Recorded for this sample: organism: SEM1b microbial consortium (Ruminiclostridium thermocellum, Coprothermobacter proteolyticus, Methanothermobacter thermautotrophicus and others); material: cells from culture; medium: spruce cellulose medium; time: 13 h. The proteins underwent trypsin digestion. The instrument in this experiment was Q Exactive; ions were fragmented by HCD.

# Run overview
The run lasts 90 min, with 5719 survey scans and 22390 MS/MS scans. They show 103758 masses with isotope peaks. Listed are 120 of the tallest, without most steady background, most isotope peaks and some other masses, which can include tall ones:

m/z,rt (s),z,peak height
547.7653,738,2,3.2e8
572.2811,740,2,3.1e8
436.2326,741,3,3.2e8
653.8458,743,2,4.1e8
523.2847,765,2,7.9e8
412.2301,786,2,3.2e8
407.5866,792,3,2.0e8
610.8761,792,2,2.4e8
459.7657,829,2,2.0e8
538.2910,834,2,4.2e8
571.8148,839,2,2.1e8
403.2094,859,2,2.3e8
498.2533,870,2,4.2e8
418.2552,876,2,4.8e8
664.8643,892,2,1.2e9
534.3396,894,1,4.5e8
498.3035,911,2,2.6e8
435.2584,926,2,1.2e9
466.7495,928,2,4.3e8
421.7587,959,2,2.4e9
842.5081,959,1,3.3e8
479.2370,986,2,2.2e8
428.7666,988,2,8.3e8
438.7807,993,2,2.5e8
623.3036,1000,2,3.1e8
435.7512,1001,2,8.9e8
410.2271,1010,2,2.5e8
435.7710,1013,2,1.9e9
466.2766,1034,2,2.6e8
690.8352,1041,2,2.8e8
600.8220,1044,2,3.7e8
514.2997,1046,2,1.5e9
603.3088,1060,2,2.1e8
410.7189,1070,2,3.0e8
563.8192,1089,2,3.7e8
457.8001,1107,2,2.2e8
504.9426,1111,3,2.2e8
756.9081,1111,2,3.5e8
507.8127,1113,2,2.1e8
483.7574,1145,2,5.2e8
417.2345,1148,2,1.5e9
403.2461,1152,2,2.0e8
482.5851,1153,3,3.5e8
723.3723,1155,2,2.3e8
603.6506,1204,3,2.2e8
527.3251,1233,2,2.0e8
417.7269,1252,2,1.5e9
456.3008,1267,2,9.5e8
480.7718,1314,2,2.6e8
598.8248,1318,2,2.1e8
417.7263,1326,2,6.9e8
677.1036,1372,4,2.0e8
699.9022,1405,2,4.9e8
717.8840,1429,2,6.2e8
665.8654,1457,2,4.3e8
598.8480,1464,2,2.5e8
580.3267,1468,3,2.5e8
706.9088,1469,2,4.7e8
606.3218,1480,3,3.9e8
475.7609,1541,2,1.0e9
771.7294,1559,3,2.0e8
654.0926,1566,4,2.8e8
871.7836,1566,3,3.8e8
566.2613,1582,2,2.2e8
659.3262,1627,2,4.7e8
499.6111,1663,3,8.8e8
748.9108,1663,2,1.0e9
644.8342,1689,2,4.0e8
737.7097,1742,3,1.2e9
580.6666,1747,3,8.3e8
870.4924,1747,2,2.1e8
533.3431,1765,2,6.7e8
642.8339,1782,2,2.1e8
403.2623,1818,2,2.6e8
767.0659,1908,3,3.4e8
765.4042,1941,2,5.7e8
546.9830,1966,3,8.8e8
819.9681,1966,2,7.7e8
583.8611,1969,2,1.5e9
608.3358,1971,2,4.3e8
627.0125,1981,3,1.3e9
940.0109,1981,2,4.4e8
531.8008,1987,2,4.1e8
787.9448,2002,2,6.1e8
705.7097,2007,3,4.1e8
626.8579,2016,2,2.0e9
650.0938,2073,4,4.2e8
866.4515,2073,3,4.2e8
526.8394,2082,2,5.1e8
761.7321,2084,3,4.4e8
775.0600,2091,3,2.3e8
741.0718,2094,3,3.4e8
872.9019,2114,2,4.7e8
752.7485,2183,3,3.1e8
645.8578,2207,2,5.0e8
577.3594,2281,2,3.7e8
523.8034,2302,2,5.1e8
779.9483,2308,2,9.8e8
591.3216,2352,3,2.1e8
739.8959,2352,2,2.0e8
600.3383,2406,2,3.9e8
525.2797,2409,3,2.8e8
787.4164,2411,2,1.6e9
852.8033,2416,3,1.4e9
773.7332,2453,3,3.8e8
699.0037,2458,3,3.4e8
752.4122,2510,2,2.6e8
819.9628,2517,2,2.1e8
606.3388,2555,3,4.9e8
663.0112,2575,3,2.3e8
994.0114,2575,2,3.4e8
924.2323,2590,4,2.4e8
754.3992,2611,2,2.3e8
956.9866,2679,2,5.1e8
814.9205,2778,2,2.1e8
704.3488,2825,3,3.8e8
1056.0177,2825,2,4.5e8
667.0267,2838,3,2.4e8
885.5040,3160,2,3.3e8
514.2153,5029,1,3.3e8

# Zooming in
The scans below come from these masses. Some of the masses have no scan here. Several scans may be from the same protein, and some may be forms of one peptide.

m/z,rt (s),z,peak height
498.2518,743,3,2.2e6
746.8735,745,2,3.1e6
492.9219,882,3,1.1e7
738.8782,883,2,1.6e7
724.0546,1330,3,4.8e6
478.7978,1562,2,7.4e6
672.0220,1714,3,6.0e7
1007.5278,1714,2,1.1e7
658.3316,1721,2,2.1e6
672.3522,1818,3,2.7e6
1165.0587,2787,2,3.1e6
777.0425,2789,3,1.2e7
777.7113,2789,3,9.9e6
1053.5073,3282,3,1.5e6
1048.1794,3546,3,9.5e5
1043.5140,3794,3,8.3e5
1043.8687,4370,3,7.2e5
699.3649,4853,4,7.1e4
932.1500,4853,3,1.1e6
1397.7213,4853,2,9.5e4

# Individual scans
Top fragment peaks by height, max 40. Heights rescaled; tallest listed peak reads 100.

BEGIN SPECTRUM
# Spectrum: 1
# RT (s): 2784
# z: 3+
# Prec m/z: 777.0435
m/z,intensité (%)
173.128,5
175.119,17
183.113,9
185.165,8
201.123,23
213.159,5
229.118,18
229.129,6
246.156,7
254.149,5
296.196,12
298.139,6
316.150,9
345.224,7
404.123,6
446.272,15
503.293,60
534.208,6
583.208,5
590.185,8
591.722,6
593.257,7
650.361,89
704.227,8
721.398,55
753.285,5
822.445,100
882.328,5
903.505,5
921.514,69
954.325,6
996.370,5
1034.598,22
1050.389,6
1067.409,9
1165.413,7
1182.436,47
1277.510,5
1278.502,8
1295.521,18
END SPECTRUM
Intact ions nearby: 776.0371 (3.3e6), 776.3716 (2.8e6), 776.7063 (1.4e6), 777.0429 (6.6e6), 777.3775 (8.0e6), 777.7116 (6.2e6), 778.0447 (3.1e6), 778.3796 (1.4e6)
Marked peaks: y(1) +R 175.12, y(2) +A 246.16, y(3) +V 345.22, y(4) +T 446.27, y(5) +G 503.29, y(6) +F 650.36, y(7) +A 721.40, y(8) +T 822.45, y(9) +V 921.51, y(10) +I 1034.60, b(2) +VE 229.12, b(3) +S 316.15, b(5) +YN 593.26, b(6) +C(cam) 753.29, b(7) +E 882.33, b(8) +N 996.37, b(9) +A 1067.41, b(10) +D 1182.44, b(11) +I 1295.52, y(2)-NH3 229.13, y(9)-H2O 903.51, b(3)-H2O 298.14, b(9)-NH3 1050.39, b(10)-NH3 1165.41, b(11)-H2O 1277.51, b(11)-NH3 1278.50, a(2) 201.12, IV-CO internal 185.17, IV internal 213.16, NC(cam)E internal 404.12
Interpretation: VESYNC(cam)ENADIIVTAFGTVAR [confident]
Source protein: Pyruvate flavodoxin/ferredoxin oxidoreductase domain protein (Cthe_0866, A3DDS1, Acetivibrio thermocellus)

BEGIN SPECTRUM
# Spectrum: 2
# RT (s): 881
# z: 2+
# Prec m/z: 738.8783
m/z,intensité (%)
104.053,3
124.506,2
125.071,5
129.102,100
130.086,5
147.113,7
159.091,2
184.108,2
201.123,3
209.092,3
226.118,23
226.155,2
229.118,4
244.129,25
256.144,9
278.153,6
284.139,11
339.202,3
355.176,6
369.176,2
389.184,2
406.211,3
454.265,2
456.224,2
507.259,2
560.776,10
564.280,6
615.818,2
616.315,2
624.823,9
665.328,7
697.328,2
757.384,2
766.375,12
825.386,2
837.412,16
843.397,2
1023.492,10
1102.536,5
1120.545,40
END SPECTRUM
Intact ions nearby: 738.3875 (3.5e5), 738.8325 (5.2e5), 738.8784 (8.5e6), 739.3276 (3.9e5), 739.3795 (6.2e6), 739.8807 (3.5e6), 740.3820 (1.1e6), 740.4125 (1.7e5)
Marked peaks: y(1) +K 147.11, y(2) +M 278.15, y(3) +Q 406.21, y(4) +T 507.26, y(5) +G 564.28, y(6) +T 665.33, y(7) +T 766.38, y(8) +A 837.41, y(9) +W 1023.49, y(10) +P 1120.55, y(10)^2+ 560.78, y(11)^2+ +K 624.82, b(2) +ID 229.12, b(4) +KP 454.27, y(1)-H2O 129.10, y(1)-NH3 130.09, y(3)-NH3 389.18, y(10)-H2O 1102.54, y(11)-H2O^2+ 615.82, y(11)-NH3^2+ 616.32, b(3)-H2O 339.20, a(2) 201.12, KP internal 226.16, DK internal 244.13, PW-CO internal 256.14, PW internal 284.14, PWA internal 355.18, PWAT internal 456.22, imm M 104.05, imm W 159.09
Interpretation: IDKPWATTGTQMK [confident]
Source protein: Pyruvate flavodoxin/ferredoxin oxidoreductase domain protein (Cthe_0866, A3DDS1, Acetivibrio thermocellus)

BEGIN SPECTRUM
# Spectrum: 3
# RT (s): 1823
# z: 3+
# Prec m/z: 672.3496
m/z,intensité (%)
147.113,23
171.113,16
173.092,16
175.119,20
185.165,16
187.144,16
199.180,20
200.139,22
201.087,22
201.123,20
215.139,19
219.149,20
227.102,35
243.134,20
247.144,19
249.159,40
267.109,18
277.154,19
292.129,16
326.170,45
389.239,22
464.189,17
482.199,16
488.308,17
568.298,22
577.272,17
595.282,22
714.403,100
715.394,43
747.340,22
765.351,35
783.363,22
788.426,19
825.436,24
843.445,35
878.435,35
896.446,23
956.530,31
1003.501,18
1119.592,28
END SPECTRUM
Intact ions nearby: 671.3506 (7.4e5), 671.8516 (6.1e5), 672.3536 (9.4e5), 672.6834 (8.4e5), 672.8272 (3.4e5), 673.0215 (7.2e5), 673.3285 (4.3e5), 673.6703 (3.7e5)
Marked peaks: y(1) +K 147.11, y(3) +LE 389.24, y(4) +V 488.31, y(6) +PE 714.40, y(7) +Q(deam) 843.45, y(8) +I 956.53, y(9) +Y 1119.59, b(2) +EH 267.11, b(4) +NT 482.20, b(5) +I 595.28, b(7) +TS 783.36, b(8) +I 896.45, y(7)-H2O 825.44, b(4)-H2O 464.19, b(5)-H2O 577.27, b(7)-H2O 765.35, b(8)-H2O 878.44, TI-CO internal 187.14, SI internal 201.12, TI internal 215.14, Q(deam)P internal 227.10, IQ(deam) internal 243.13, IY-CO internal 249.16, IY internal 277.15, PEV internal 326.17, PEVLE internal 568.30
Interpretation: EHNTITSIYIQ(deam)PEVLEK [confident]
Source protein: Pyruvate flavodoxin/ferredoxin oxidoreductase domain protein (Cthe_0866, A3DDS1, Acetivibrio thermocellus)

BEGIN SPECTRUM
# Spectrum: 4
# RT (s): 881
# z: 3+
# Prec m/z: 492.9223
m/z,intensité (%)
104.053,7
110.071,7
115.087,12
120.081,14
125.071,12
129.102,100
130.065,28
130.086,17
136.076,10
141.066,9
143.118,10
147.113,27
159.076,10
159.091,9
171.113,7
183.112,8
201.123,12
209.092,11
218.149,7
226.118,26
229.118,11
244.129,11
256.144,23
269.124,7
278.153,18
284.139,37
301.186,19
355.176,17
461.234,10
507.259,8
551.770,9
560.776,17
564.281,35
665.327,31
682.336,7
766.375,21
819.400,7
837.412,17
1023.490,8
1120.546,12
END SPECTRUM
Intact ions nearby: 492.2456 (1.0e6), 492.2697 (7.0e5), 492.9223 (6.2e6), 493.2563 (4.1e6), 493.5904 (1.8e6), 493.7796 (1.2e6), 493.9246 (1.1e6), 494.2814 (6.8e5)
Same neutral mass as scan 2, at another charge and at about the same time. Shared peaks include scan 2's y(4), y(5), y(6), y(7), y(8), y(9), y(10) and y(10)^2+.
Marked peaks: y(1) +K 147.11, y(2) +M 278.15, y(4) +TQ 507.26, y(5) +G 564.28, y(6) +T 665.33, y(7) +T 766.38, y(8) +A 837.41, y(9) +W 1023.49, y(10) +P 1120.55, y(10)^2+ 560.78, y(12)^2+ +DK 682.34, b(2) +ID 229.12, y(1)-H2O 129.10, y(1)-NH3 130.09, y(8)-H2O 819.40, y(10)-H2O^2+ 551.77, a(2) 201.12, TG-H2O internal 141.07, TG internal 159.08, DK internal 244.13, PW-CO internal 256.14, PW internal 284.14, PWA internal 355.18, imm M 104.05, imm W 159.09
Interpretation: IDKPWATTGTQMK [confident]
Source protein: Pyruvate flavodoxin/ferredoxin oxidoreductase domain protein (Cthe_0866, A3DDS1, Acetivibrio thermocellus)

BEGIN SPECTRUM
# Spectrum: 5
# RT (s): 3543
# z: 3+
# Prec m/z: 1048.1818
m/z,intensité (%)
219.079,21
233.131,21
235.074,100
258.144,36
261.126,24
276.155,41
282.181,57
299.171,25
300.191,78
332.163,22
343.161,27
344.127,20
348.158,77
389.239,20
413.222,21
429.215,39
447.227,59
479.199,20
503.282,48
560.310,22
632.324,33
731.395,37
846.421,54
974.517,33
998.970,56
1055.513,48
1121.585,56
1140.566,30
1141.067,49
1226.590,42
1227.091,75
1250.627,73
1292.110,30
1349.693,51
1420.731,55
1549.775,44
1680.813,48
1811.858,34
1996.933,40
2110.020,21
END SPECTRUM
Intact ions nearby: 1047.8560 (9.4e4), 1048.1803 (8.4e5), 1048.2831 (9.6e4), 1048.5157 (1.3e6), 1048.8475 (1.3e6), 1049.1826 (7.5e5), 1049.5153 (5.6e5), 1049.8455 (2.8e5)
Marked peaks: y(2) +EK 276.16, y(3) +I 389.24, y(4) +N 503.28, y(5) +E 632.32, y(6) +V 731.40, y(7) +D 846.42, y(8) +K 974.52, y(9) +F 1121.59, y(10) +E 1250.63, y(11) +V 1349.69, y(12) +A 1420.73, y(13) +E 1549.78, y(14) +M 1680.81, y(15) +M 1811.86, y(17) +GQ 1996.93, y(17)^2+ 998.97, y(18) +L 2110.02, y(18)^2+ 1055.51, y(20)^2+ +GI 1140.57, y(22)^2+ +GD 1226.59, y(23)^2+ +M 1292.11, b(3) +IVS 300.19, b(4) +M(ox) 447.23, b(5) +I 560.31, y(2)-H2O 258.14, b(3)-H2O 282.18, b(4)-H2O 429.22, M(ox)I-CO internal 233.13, SM(ox) internal 235.07, M(ox)I internal 261.13, LGQ internal 299.17, VEN internal 343.16, SM(ox)I internal 348.16, SM(ox)IM internal 479.20, y(20)^2+ iso1 1141.07, y(22)^2+ iso1 1227.09
Interpretation: IVSM(ox)IMGDGILGQMMEAVEFKDVENIEK [confident]
Source protein: Pyruvate flavodoxin/ferredoxin oxidoreductase domain protein (Cthe_0866, A3DDS1, Acetivibrio thermocellus)

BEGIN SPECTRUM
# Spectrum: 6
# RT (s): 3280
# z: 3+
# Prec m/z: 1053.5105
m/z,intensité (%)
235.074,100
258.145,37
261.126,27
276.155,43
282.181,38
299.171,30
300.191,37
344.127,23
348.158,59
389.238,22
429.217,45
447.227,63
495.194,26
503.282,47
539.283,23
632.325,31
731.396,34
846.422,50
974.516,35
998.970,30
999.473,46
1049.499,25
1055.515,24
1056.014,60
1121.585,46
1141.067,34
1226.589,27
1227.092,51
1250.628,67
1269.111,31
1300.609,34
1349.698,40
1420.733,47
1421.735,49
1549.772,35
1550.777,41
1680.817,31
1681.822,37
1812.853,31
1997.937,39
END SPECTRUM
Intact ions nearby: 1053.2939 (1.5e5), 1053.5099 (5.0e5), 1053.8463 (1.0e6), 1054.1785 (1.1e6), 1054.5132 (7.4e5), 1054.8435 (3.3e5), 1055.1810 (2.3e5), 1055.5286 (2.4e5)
Relative to scan 5, this peptide measures about 15.99 Da heavier. Shared peaks include scan 5's y(10), y(11), y(12), y(13), y(14), y(17)^2+, y(18)^2+ and y(22)^2+.
Marked peaks: y(2) +EK 276.16, y(3) +I 389.24, y(4) +N 503.28, y(5) +E 632.33, y(6) +V 731.40, y(7) +D 846.42, y(8) +K 974.52, y(9) +F 1121.59, y(10) +E 1250.63, y(11) +V 1349.70, y(12) +A 1420.73, y(13) +E 1549.77, y(14) +M 1680.82, y(17)^2+ +GQM 998.97, y(18)^2+ +L 1055.52, y(22)^2+ 1226.59, b(3) +IVS 300.19, b(4) +M(ox) 447.23, b(10) 1049.50, y(2)-H2O 258.15, b(3)-H2O 282.18, b(4)-H2O 429.22, SM(ox) internal 235.07, M(ox)I internal 261.13, LGQ internal 299.17, SM(ox)I internal 348.16, SM(ox)IM(ox) internal 495.19, y(17)^2+ iso1 999.47, y(22)^2+ iso1 1227.09, y(12) iso1 1421.74, y(13) iso1 1550.78, y(14) iso1 1681.82
Interpretation: IVSM(ox)IM(ox)GDGILGQMMEAVEFKDVENIEK [confident]
Source protein: Pyruvate flavodoxin/ferredoxin oxidoreductase domain protein (Cthe_0866, A3DDS1, Acetivibrio thermocellus)

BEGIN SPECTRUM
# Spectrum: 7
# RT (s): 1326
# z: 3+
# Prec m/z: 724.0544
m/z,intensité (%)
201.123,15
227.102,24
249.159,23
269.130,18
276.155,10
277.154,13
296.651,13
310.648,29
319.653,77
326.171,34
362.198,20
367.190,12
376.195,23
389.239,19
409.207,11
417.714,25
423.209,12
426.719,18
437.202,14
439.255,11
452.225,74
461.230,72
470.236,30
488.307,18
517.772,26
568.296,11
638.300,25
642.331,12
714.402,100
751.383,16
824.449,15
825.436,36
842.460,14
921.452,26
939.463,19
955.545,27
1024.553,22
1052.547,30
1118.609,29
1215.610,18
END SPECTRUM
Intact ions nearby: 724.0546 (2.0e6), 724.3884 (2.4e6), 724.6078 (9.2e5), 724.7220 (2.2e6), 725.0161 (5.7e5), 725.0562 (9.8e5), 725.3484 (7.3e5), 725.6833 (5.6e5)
Compared with scan 3, the neutral mass is about 155.11 Da heavier. Shared peaks include scan 3's y(3), y(4) and y(6).
Marked peaks: y(2) +EK 276.16, y(3) +L 389.24, y(4) +V 488.31, y(6) +PE 714.40, y(7) +Q 842.46, y(8) +I 955.55, y(9) +Y 1118.61, b(3) +REH 423.21, b(4)^2+ +N 269.13, b(5) +T 638.30, b(5)^2+ 319.65, b(6) +I 751.38, b(6)^2+ 376.20, b(7)^2+ +T 426.72, b(8) +S 939.46, b(8)^2+ 470.24, b(9) +I 1052.55, b(10) +Y 1215.61, y(7)-H2O 824.45, y(7)-NH3 825.44, b(5)-H2O^2+ 310.65, b(6)-H2O^2+ 367.19, b(7)-H2O^2+ 417.71, b(8)-H2O 921.45, b(8)-H2O^2+ 461.23, b(9)-H2O^2+ 517.77, a(9) 1024.55, SI internal 201.12, PE internal 227.10, IY-CO internal 249.16, IY internal 277.15, PEV internal 326.17, PEVL internal 439.26, PEVLE internal 568.30
Interpretation: REHNTITSIYIQPEVLEK [confident]
Source protein: Pyruvate flavodoxin/ferredoxin oxidoreductase domain protein (Cthe_0866, A3DDS1, Acetivibrio thermocellus)

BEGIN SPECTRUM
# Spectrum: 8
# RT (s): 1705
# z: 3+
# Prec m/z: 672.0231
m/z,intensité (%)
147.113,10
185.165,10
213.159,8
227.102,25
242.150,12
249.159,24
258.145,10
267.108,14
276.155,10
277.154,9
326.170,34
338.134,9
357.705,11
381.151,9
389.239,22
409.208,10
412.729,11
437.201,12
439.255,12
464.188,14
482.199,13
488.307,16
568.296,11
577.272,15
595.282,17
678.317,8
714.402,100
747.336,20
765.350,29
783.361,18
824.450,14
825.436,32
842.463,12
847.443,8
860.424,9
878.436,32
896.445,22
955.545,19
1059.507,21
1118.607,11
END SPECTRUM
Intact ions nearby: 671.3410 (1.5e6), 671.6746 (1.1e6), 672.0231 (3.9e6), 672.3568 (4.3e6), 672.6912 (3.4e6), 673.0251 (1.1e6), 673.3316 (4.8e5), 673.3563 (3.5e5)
Compared with scan 3, the neutral mass is about 0.98 Da lighter. The peaks in common include that scan's b(4), b(5), b(7), b(8), y(1), y(3), y(4) and y(6). Moved by the same mass: scan 3's y(7) to 842.46, y(8) to 955.55, y(9) to 1118.61.
Marked peaks: y(1) +K 147.11, y(2) +E 276.16, y(3) +L 389.24, y(4) +V 488.31, y(6) +PE 714.40, y(6)^2+ 357.71, y(7) +Q 842.46, y(8) +I 955.55, y(9) +Y 1118.61, b(2) +EH 267.11, b(3) +N 381.15, b(4) +T 482.20, b(5) +I 595.28, b(7) +TS 783.36, b(8) +I 896.45, b(9) +Y 1059.51, y(2)-H2O 258.15, y(7)-H2O 824.45, y(7)-NH3 825.44, y(7)-H2O^2+ 412.73, b(4)-H2O 464.19, b(5)-H2O 577.27, b(6)-H2O 678.32, b(7)-H2O 765.35, b(8)-H2O 878.44, VL-CO internal 185.17, VL internal 213.16, PE internal 227.10, IQ internal 242.15, IY-CO internal 249.16, IY internal 277.15, PEV internal 326.17, PEVL internal 439.26, PEVLE internal 568.30
Interpretation: EHNTITSIYIQPEVLEK [confident]
Source protein: Pyruvate flavodoxin/ferredoxin oxidoreductase domain protein (Cthe_0866, A3DDS1, Acetivibrio thermocellus)

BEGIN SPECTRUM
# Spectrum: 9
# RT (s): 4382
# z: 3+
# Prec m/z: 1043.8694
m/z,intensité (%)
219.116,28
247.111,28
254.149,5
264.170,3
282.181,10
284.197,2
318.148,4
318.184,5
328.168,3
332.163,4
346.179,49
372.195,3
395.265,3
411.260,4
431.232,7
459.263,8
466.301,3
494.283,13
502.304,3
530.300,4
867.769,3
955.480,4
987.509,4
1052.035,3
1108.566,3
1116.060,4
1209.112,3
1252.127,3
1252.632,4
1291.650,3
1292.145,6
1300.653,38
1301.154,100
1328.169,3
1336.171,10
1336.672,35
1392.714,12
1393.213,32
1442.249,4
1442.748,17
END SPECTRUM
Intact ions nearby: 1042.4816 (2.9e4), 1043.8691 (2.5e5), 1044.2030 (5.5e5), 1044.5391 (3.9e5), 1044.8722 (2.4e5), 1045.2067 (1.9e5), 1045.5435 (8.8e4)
Marked peaks: y(3) +RYR 494.28, y(21)^2+ 1252.13, y(22)^2+ +P 1300.65, y(23)^2+ +A 1336.17, y(24)^2+ +L 1392.71, y(25)^2+ +V 1442.25, b(2) +M(ox)V 247.11, b(3) +V 346.18, b(4) +L 459.26, b(5) +A 530.30, y(5)-NH3^2+ 332.16, y(11)-NH3 1336.67, y(22)-H2O^2+ 1291.65, y(22)-NH3^2+ 1292.15, b(3)-CH4SO 282.18, b(3)-H2O 328.17, b(4)-CH4SO 395.27, b(5)-CH4SO 466.30, a(2) 219.12, a(3) 318.18, a(5) 502.30, VLA internal 284.20, y(21)^2+ iso1 1252.63, y(22)^2+ iso1 1301.15, y(24)^2+ iso1 1393.21
Interpretation: M(ox)VVLAPSSVQELYELTVEAFNIADRYR [tentative]
Source protein: Pyruvate flavodoxin/ferredoxin oxidoreductase domain protein (Cthe_0866, A3DDS1, Acetivibrio thermocellus), if the peptide is right

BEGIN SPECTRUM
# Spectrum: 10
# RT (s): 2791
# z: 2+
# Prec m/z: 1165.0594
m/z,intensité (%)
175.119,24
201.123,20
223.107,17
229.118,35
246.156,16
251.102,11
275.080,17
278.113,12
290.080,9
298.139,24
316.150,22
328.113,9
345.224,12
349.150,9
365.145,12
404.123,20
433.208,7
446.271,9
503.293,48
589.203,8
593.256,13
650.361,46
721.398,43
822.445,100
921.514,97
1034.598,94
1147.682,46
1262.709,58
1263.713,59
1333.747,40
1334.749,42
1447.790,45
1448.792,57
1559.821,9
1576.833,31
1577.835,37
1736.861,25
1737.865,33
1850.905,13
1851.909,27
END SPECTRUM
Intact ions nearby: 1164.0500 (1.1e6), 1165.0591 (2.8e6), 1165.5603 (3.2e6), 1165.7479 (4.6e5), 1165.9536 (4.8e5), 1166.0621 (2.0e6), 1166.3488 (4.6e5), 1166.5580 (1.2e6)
Same neutral mass as scan 1, in a different charge state and at about the same time. Shared peaks include that scan's y(3), y(4), y(5), y(6), y(7), y(8), y(9) and y(10).
Marked peaks: y(1) +R 175.12, y(2) +A 246.16, y(3) +V 345.22, y(4) +T 446.27, y(5) +G 503.29, y(6) +F 650.36, y(7) +A 721.40, y(8) +T 822.45, y(9) +V 921.51, y(10) +I 1034.60, y(11) +I 1147.68, y(12) +D 1262.71, y(13) +A 1333.75, y(14) +N 1447.79, y(15) +E 1576.83, y(16) +C(cam) 1736.86, y(17) +N 1850.91, b(2) +VE 229.12, b(3) +S 316.15, b(5) +YN 593.26, b(3)-H2O 298.14, a(2) 201.12, SY-CO internal 223.11, SY internal 251.10, NC(cam) internal 275.08, YN internal 278.11, C(cam)E internal 290.08, SYN internal 365.15, NC(cam)E internal 404.12, y(12) iso1 1263.71, y(13) iso1 1334.75, y(14) iso1 1448.79, y(15) iso1 1577.84, y(16) iso1 1737.87, y(17) iso1 1851.91
Interpretation: VESYNC(cam)ENADIIVTAFGTVAR [confident]
Source protein: Pyruvate flavodoxin/ferredoxin oxidoreductase domain protein (Cthe_0866, A3DDS1, Acetivibrio thermocellus)

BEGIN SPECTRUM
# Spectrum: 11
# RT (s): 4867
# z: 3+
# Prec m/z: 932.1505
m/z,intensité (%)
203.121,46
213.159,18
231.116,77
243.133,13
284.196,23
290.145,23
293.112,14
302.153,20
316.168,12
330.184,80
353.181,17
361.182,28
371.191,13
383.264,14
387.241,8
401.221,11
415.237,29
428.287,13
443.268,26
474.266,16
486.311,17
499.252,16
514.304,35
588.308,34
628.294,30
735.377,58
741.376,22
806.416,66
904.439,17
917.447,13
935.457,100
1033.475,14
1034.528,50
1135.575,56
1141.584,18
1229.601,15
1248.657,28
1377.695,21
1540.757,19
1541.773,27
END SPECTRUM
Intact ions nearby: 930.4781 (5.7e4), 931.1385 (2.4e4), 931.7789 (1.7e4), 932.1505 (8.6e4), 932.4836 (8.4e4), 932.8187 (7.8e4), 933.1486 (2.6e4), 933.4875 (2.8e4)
Marked peaks: y(2) +DR 290.15, y(3) +A 361.18, y(4) +I 474.27, y(5) +N 588.31, y(6) +F 735.38, y(7) +A 806.42, y(8) +E 935.46, y(9) +V 1034.53, y(10) +T 1135.58, y(11) +L 1248.66, y(12) +E 1377.70, y(13) +Y 1540.76, b(2) +MV 231.12, b(3) +V 330.18, b(4) +L 443.27, b(5) +A 514.30, b(11) 1141.58, y(8)-H2O 917.45, a(2) 203.12, a(5) 486.31, VL internal 213.16, EL internal 243.13, VLA internal 284.20, YE internal 293.11, QEL-H2O internal 353.18, QEL internal 371.19, VVLA internal 383.26, PSSVQ internal 499.25, PSSVQE internal 628.29, y(13) iso1 1541.77
Interpretation: MVVLAPSSVQELYELTVEAFNIADR [confident]
Source protein: Pyruvate flavodoxin/ferredoxin oxidoreductase domain protein (Cthe_0866, A3DDS1, Acetivibrio thermocellus)

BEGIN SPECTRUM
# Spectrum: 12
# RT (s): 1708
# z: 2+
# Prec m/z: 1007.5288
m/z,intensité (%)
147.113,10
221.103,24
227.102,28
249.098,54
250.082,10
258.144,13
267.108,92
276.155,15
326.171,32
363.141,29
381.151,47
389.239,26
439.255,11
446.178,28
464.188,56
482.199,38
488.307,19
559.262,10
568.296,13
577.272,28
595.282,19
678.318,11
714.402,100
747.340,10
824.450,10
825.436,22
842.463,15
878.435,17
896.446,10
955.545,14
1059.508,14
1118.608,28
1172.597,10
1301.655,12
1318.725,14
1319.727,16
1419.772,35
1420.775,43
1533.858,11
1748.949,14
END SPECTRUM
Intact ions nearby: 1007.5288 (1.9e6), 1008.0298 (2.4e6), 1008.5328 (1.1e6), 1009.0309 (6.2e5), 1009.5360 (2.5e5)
The same neutral mass as scan 8, in a different charge state and at about the same time. Shared peaks include scan 8's y(1), y(2), y(3), y(4), y(6), y(7), y(8) and y(9).
Marked peaks: y(1) +K 147.11, y(2) +E 276.16, y(3) +L 389.24, y(4) +V 488.31, y(6) +PE 714.40, y(7) +Q 842.46, y(8) +I 955.55, y(9) +Y 1118.61, y(11) +SI 1318.73, y(12) +T 1419.77, b(2) +EH 267.11, b(3) +N 381.15, b(4) +T 482.20, b(5) +I 595.28, b(8) +TSI 896.45, b(9) +Y 1059.51, b(10) +I 1172.60, y(2)-H2O 258.14, y(7)-H2O 824.45, y(7)-NH3 825.44, b(2)-H2O 249.10, b(3)-H2O 363.14, b(4)-H2O 464.19, b(5)-H2O 577.27, b(6)-H2O 678.32, b(8)-H2O 878.44, PE internal 227.10, PEV internal 326.17, PEVL internal 439.26, PEVLE internal 568.30, y(11) iso1 1319.73, y(12) iso1 1420.78
Interpretation: EHNTITSIYIQPEVLEK [confident]
Source protein: Pyruvate flavodoxin/ferredoxin oxidoreductase domain protein (Cthe_0866, A3DDS1, Acetivibrio thermocellus)

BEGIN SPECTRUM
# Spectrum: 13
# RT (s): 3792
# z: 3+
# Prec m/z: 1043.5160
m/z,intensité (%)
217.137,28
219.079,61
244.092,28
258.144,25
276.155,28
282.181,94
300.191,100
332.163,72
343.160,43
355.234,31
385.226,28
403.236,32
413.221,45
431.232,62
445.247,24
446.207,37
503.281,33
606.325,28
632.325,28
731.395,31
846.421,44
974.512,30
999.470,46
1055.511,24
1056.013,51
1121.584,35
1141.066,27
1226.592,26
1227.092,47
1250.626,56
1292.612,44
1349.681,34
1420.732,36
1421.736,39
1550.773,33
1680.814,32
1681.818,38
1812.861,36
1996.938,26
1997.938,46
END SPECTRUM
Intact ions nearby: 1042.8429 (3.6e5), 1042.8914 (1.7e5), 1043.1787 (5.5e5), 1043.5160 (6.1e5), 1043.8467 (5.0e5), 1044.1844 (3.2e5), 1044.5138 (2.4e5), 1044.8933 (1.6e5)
Marked peaks: y(2) +EK 276.16, y(4) +NI 503.28, y(5) +E 632.33, y(6) +V 731.40, y(7) +D 846.42, y(8) +K 974.51, y(9) +F 1121.58, y(10) +E 1250.63, y(11) +V 1349.68, y(12) +A 1420.73, y(14) +ME 1680.81, y(17) +GQ(deam)M 1997.94, y(17)^2+ 999.47, y(18)^2+ +L 1056.01, y(20)^2+ +GI 1141.07, y(22)^2+ +GD 1227.09, y(23)^2+ +M 1292.61, b(3) +IVS 300.19, b(4) +M 431.23, y(2)-H2O 258.14, b(3)-H2O 282.18, b(4)-H2O 413.22, a(4) 403.24, SM internal 219.08, EN internal 244.09, SMI internal 332.16, VEN internal 343.16, y(12) iso1 1421.74, y(14) iso1 1681.82
Interpretation: IVSMIMGDGILGQ(deam)MMEAVEFKDVENIEK as its M+1 isotope [leaning] or IVSMIMGDGILGQMMEAVEFKDVENIEK as its M+2 isotope [doubtful]
Source protein: Pyruvate flavodoxin/ferredoxin oxidoreductase domain protein (Cthe_0866, A3DDS1, Acetivibrio thermocellus)

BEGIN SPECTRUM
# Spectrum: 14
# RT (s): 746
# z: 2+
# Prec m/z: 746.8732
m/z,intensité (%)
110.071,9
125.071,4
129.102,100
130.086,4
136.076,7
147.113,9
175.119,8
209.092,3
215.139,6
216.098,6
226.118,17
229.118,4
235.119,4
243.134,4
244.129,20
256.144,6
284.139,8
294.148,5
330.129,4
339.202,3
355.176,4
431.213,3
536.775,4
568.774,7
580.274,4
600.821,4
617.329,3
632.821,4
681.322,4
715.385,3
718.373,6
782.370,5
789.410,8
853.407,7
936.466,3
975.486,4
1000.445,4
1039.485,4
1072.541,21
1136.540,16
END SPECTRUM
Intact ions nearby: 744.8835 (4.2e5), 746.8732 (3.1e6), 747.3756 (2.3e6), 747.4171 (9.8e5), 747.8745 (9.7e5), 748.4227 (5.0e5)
Against scan 4, this peptide measures about 15.99 Da heavier. The peaks in common include that scan's b(2) and y(1). Shifted by that mass: scan 4's y(2) to 294.15, y(5) to 580.27, y(6) to 681.32, y(7) to 782.37, y(8) to 853.41.
Marked peaks: y(1) +K 147.11, y(2) +M(ox) 294.15, y(5) +GTQ 580.27, y(6) +T 681.32, y(7) +T 782.37, y(8) +A 853.41, y(9) +W 1039.49, y(10) +P 1136.54, y(10)^2+ 568.77, y(11)^2+ +K 632.82, b(2) +ID 229.12, y(1)-H2O 129.10, y(1)-NH3 130.09, y(6)-CH4SO 617.33, y(7)-CH4SO 718.37, y(8)-CH4SO 789.41, y(9)-CH4SO 975.49, y(10)-CH4SO 1072.54, y(10)-CH4SO^2+ 536.78, y(11)-CH4SO^2+ 600.82, b(3)-H2O 339.20, PWA internal 355.18
Interpretation: IDKPWATTGTQM(ox)K [fairly confident]
Source protein: Pyruvate flavodoxin/ferredoxin oxidoreductase domain protein (Cthe_0866, A3DDS1, Acetivibrio thermocellus)

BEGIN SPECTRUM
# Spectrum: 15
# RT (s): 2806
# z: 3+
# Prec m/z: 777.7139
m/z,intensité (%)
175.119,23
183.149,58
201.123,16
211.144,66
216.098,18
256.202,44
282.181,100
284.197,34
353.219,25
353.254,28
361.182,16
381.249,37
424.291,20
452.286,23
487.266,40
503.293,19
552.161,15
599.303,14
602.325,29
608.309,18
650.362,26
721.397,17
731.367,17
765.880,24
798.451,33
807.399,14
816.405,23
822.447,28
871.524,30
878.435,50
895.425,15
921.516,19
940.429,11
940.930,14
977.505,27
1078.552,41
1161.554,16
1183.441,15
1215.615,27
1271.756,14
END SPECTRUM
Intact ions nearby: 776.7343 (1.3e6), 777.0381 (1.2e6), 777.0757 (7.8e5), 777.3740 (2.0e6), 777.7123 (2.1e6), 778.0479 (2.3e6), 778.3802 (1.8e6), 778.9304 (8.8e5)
Marked peaks: y(1) +R 175.12, y(5) 503.29, y(6) +F 650.36, y(7) +A 721.40, y(8) +T 822.45, y(9) +V 921.52, a(2) 201.12
Interpretation: VESYNC(cam)ENADIIVTAFGTVAR as its M+2 isotope [fairly confident]
Source protein: Pyruvate flavodoxin/ferredoxin oxidoreductase domain protein (Cthe_0866, A3DDS1, Acetivibrio thermocellus)

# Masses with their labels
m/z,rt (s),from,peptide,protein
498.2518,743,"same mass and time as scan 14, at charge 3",IDKPWATTGTQM(ox)K,Pyruvate flavodoxin/ferredoxin oxidoreductase domain protein (A3DDS1)
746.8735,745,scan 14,IDKPWATTGTQM(ox)K,Pyruvate flavodoxin/ferredoxin oxidoreductase domain protein (A3DDS1)
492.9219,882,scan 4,IDKPWATTGTQMK,Pyruvate flavodoxin/ferredoxin oxidoreductase domain protein (A3DDS1)
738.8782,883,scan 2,IDKPWATTGTQMK,Pyruvate flavodoxin/ferredoxin oxidoreductase domain protein (A3DDS1)
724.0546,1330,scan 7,REHNTITSIYIQPEVLEK,Pyruvate flavodoxin/ferredoxin oxidoreductase domain protein (A3DDS1)
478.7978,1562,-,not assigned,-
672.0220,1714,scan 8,EHNTITSIYIQPEVLEK,Pyruvate flavodoxin/ferredoxin oxidoreductase domain protein (A3DDS1)
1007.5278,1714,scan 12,EHNTITSIYIQPEVLEK,Pyruvate flavodoxin/ferredoxin oxidoreductase domain protein (A3DDS1)
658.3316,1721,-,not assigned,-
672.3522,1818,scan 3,EHNTITSIYIQ(deam)PEVLEK,Pyruvate flavodoxin/ferredoxin oxidoreductase domain protein (A3DDS1)
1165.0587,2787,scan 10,VESYNC(cam)ENADIIVTAFGTVAR,Pyruvate flavodoxin/ferredoxin oxidoreductase domain protein (A3DDS1)
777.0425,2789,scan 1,VESYNC(cam)ENADIIVTAFGTVAR,Pyruvate flavodoxin/ferredoxin oxidoreductase domain protein (A3DDS1)
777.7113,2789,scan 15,VESYNC(cam)ENADIIVTAFGTVAR as its M+2 isotope,Pyruvate flavodoxin/ferredoxin oxidoreductase domain protein (A3DDS1)
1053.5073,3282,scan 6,IVSM(ox)IM(ox)GDGILGQMMEAVEFKDVENIEK,Pyruvate flavodoxin/ferredoxin oxidoreductase domain protein (A3DDS1)
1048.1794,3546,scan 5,IVSM(ox)IMGDGILGQMMEAVEFKDVENIEK,Pyruvate flavodoxin/ferredoxin oxidoreductase domain protein (A3DDS1)
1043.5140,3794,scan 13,IVSMIMGDGILGQ(deam)MMEAVEFKDVENIEK as its M+1 isotope (uncertain),Pyruvate flavodoxin/ferredoxin oxidoreductase domain protein (A3DDS1)
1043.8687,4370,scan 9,M(ox)VVLAPSSVQELYELTVEAFNIADRYR (uncertain),"Pyruvate flavodoxin/ferredoxin oxidoreductase domain protein (A3DDS1), if the peptide is right"
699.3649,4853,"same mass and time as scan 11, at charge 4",MVVLAPSSVQELYELTVEAFNIADR,Pyruvate flavodoxin/ferredoxin oxidoreductase domain protein (A3DDS1)
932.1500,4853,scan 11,MVVLAPSSVQELYELTVEAFNIADR,Pyruvate flavodoxin/ferredoxin oxidoreductase domain protein (A3DDS1)
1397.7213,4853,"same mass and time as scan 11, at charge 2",MVVLAPSSVQELYELTVEAFNIADR,Pyruvate flavodoxin/ferredoxin oxidoreductase domain protein (A3DDS1)

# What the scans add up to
- Scans 1, 2, 3, 4, 5, 6, 7, 8, 10, 11, 12, 13, 14 and 15: 6 peptides of Pyruvate flavodoxin/ferredoxin oxidoreductase domain protein (Cthe_0866, A3DDS1, Acetivibrio thermocellus). These scans cover residues 130-154, 157-215 and 234-254 of its 346 residues. Scan 9 may belong here too.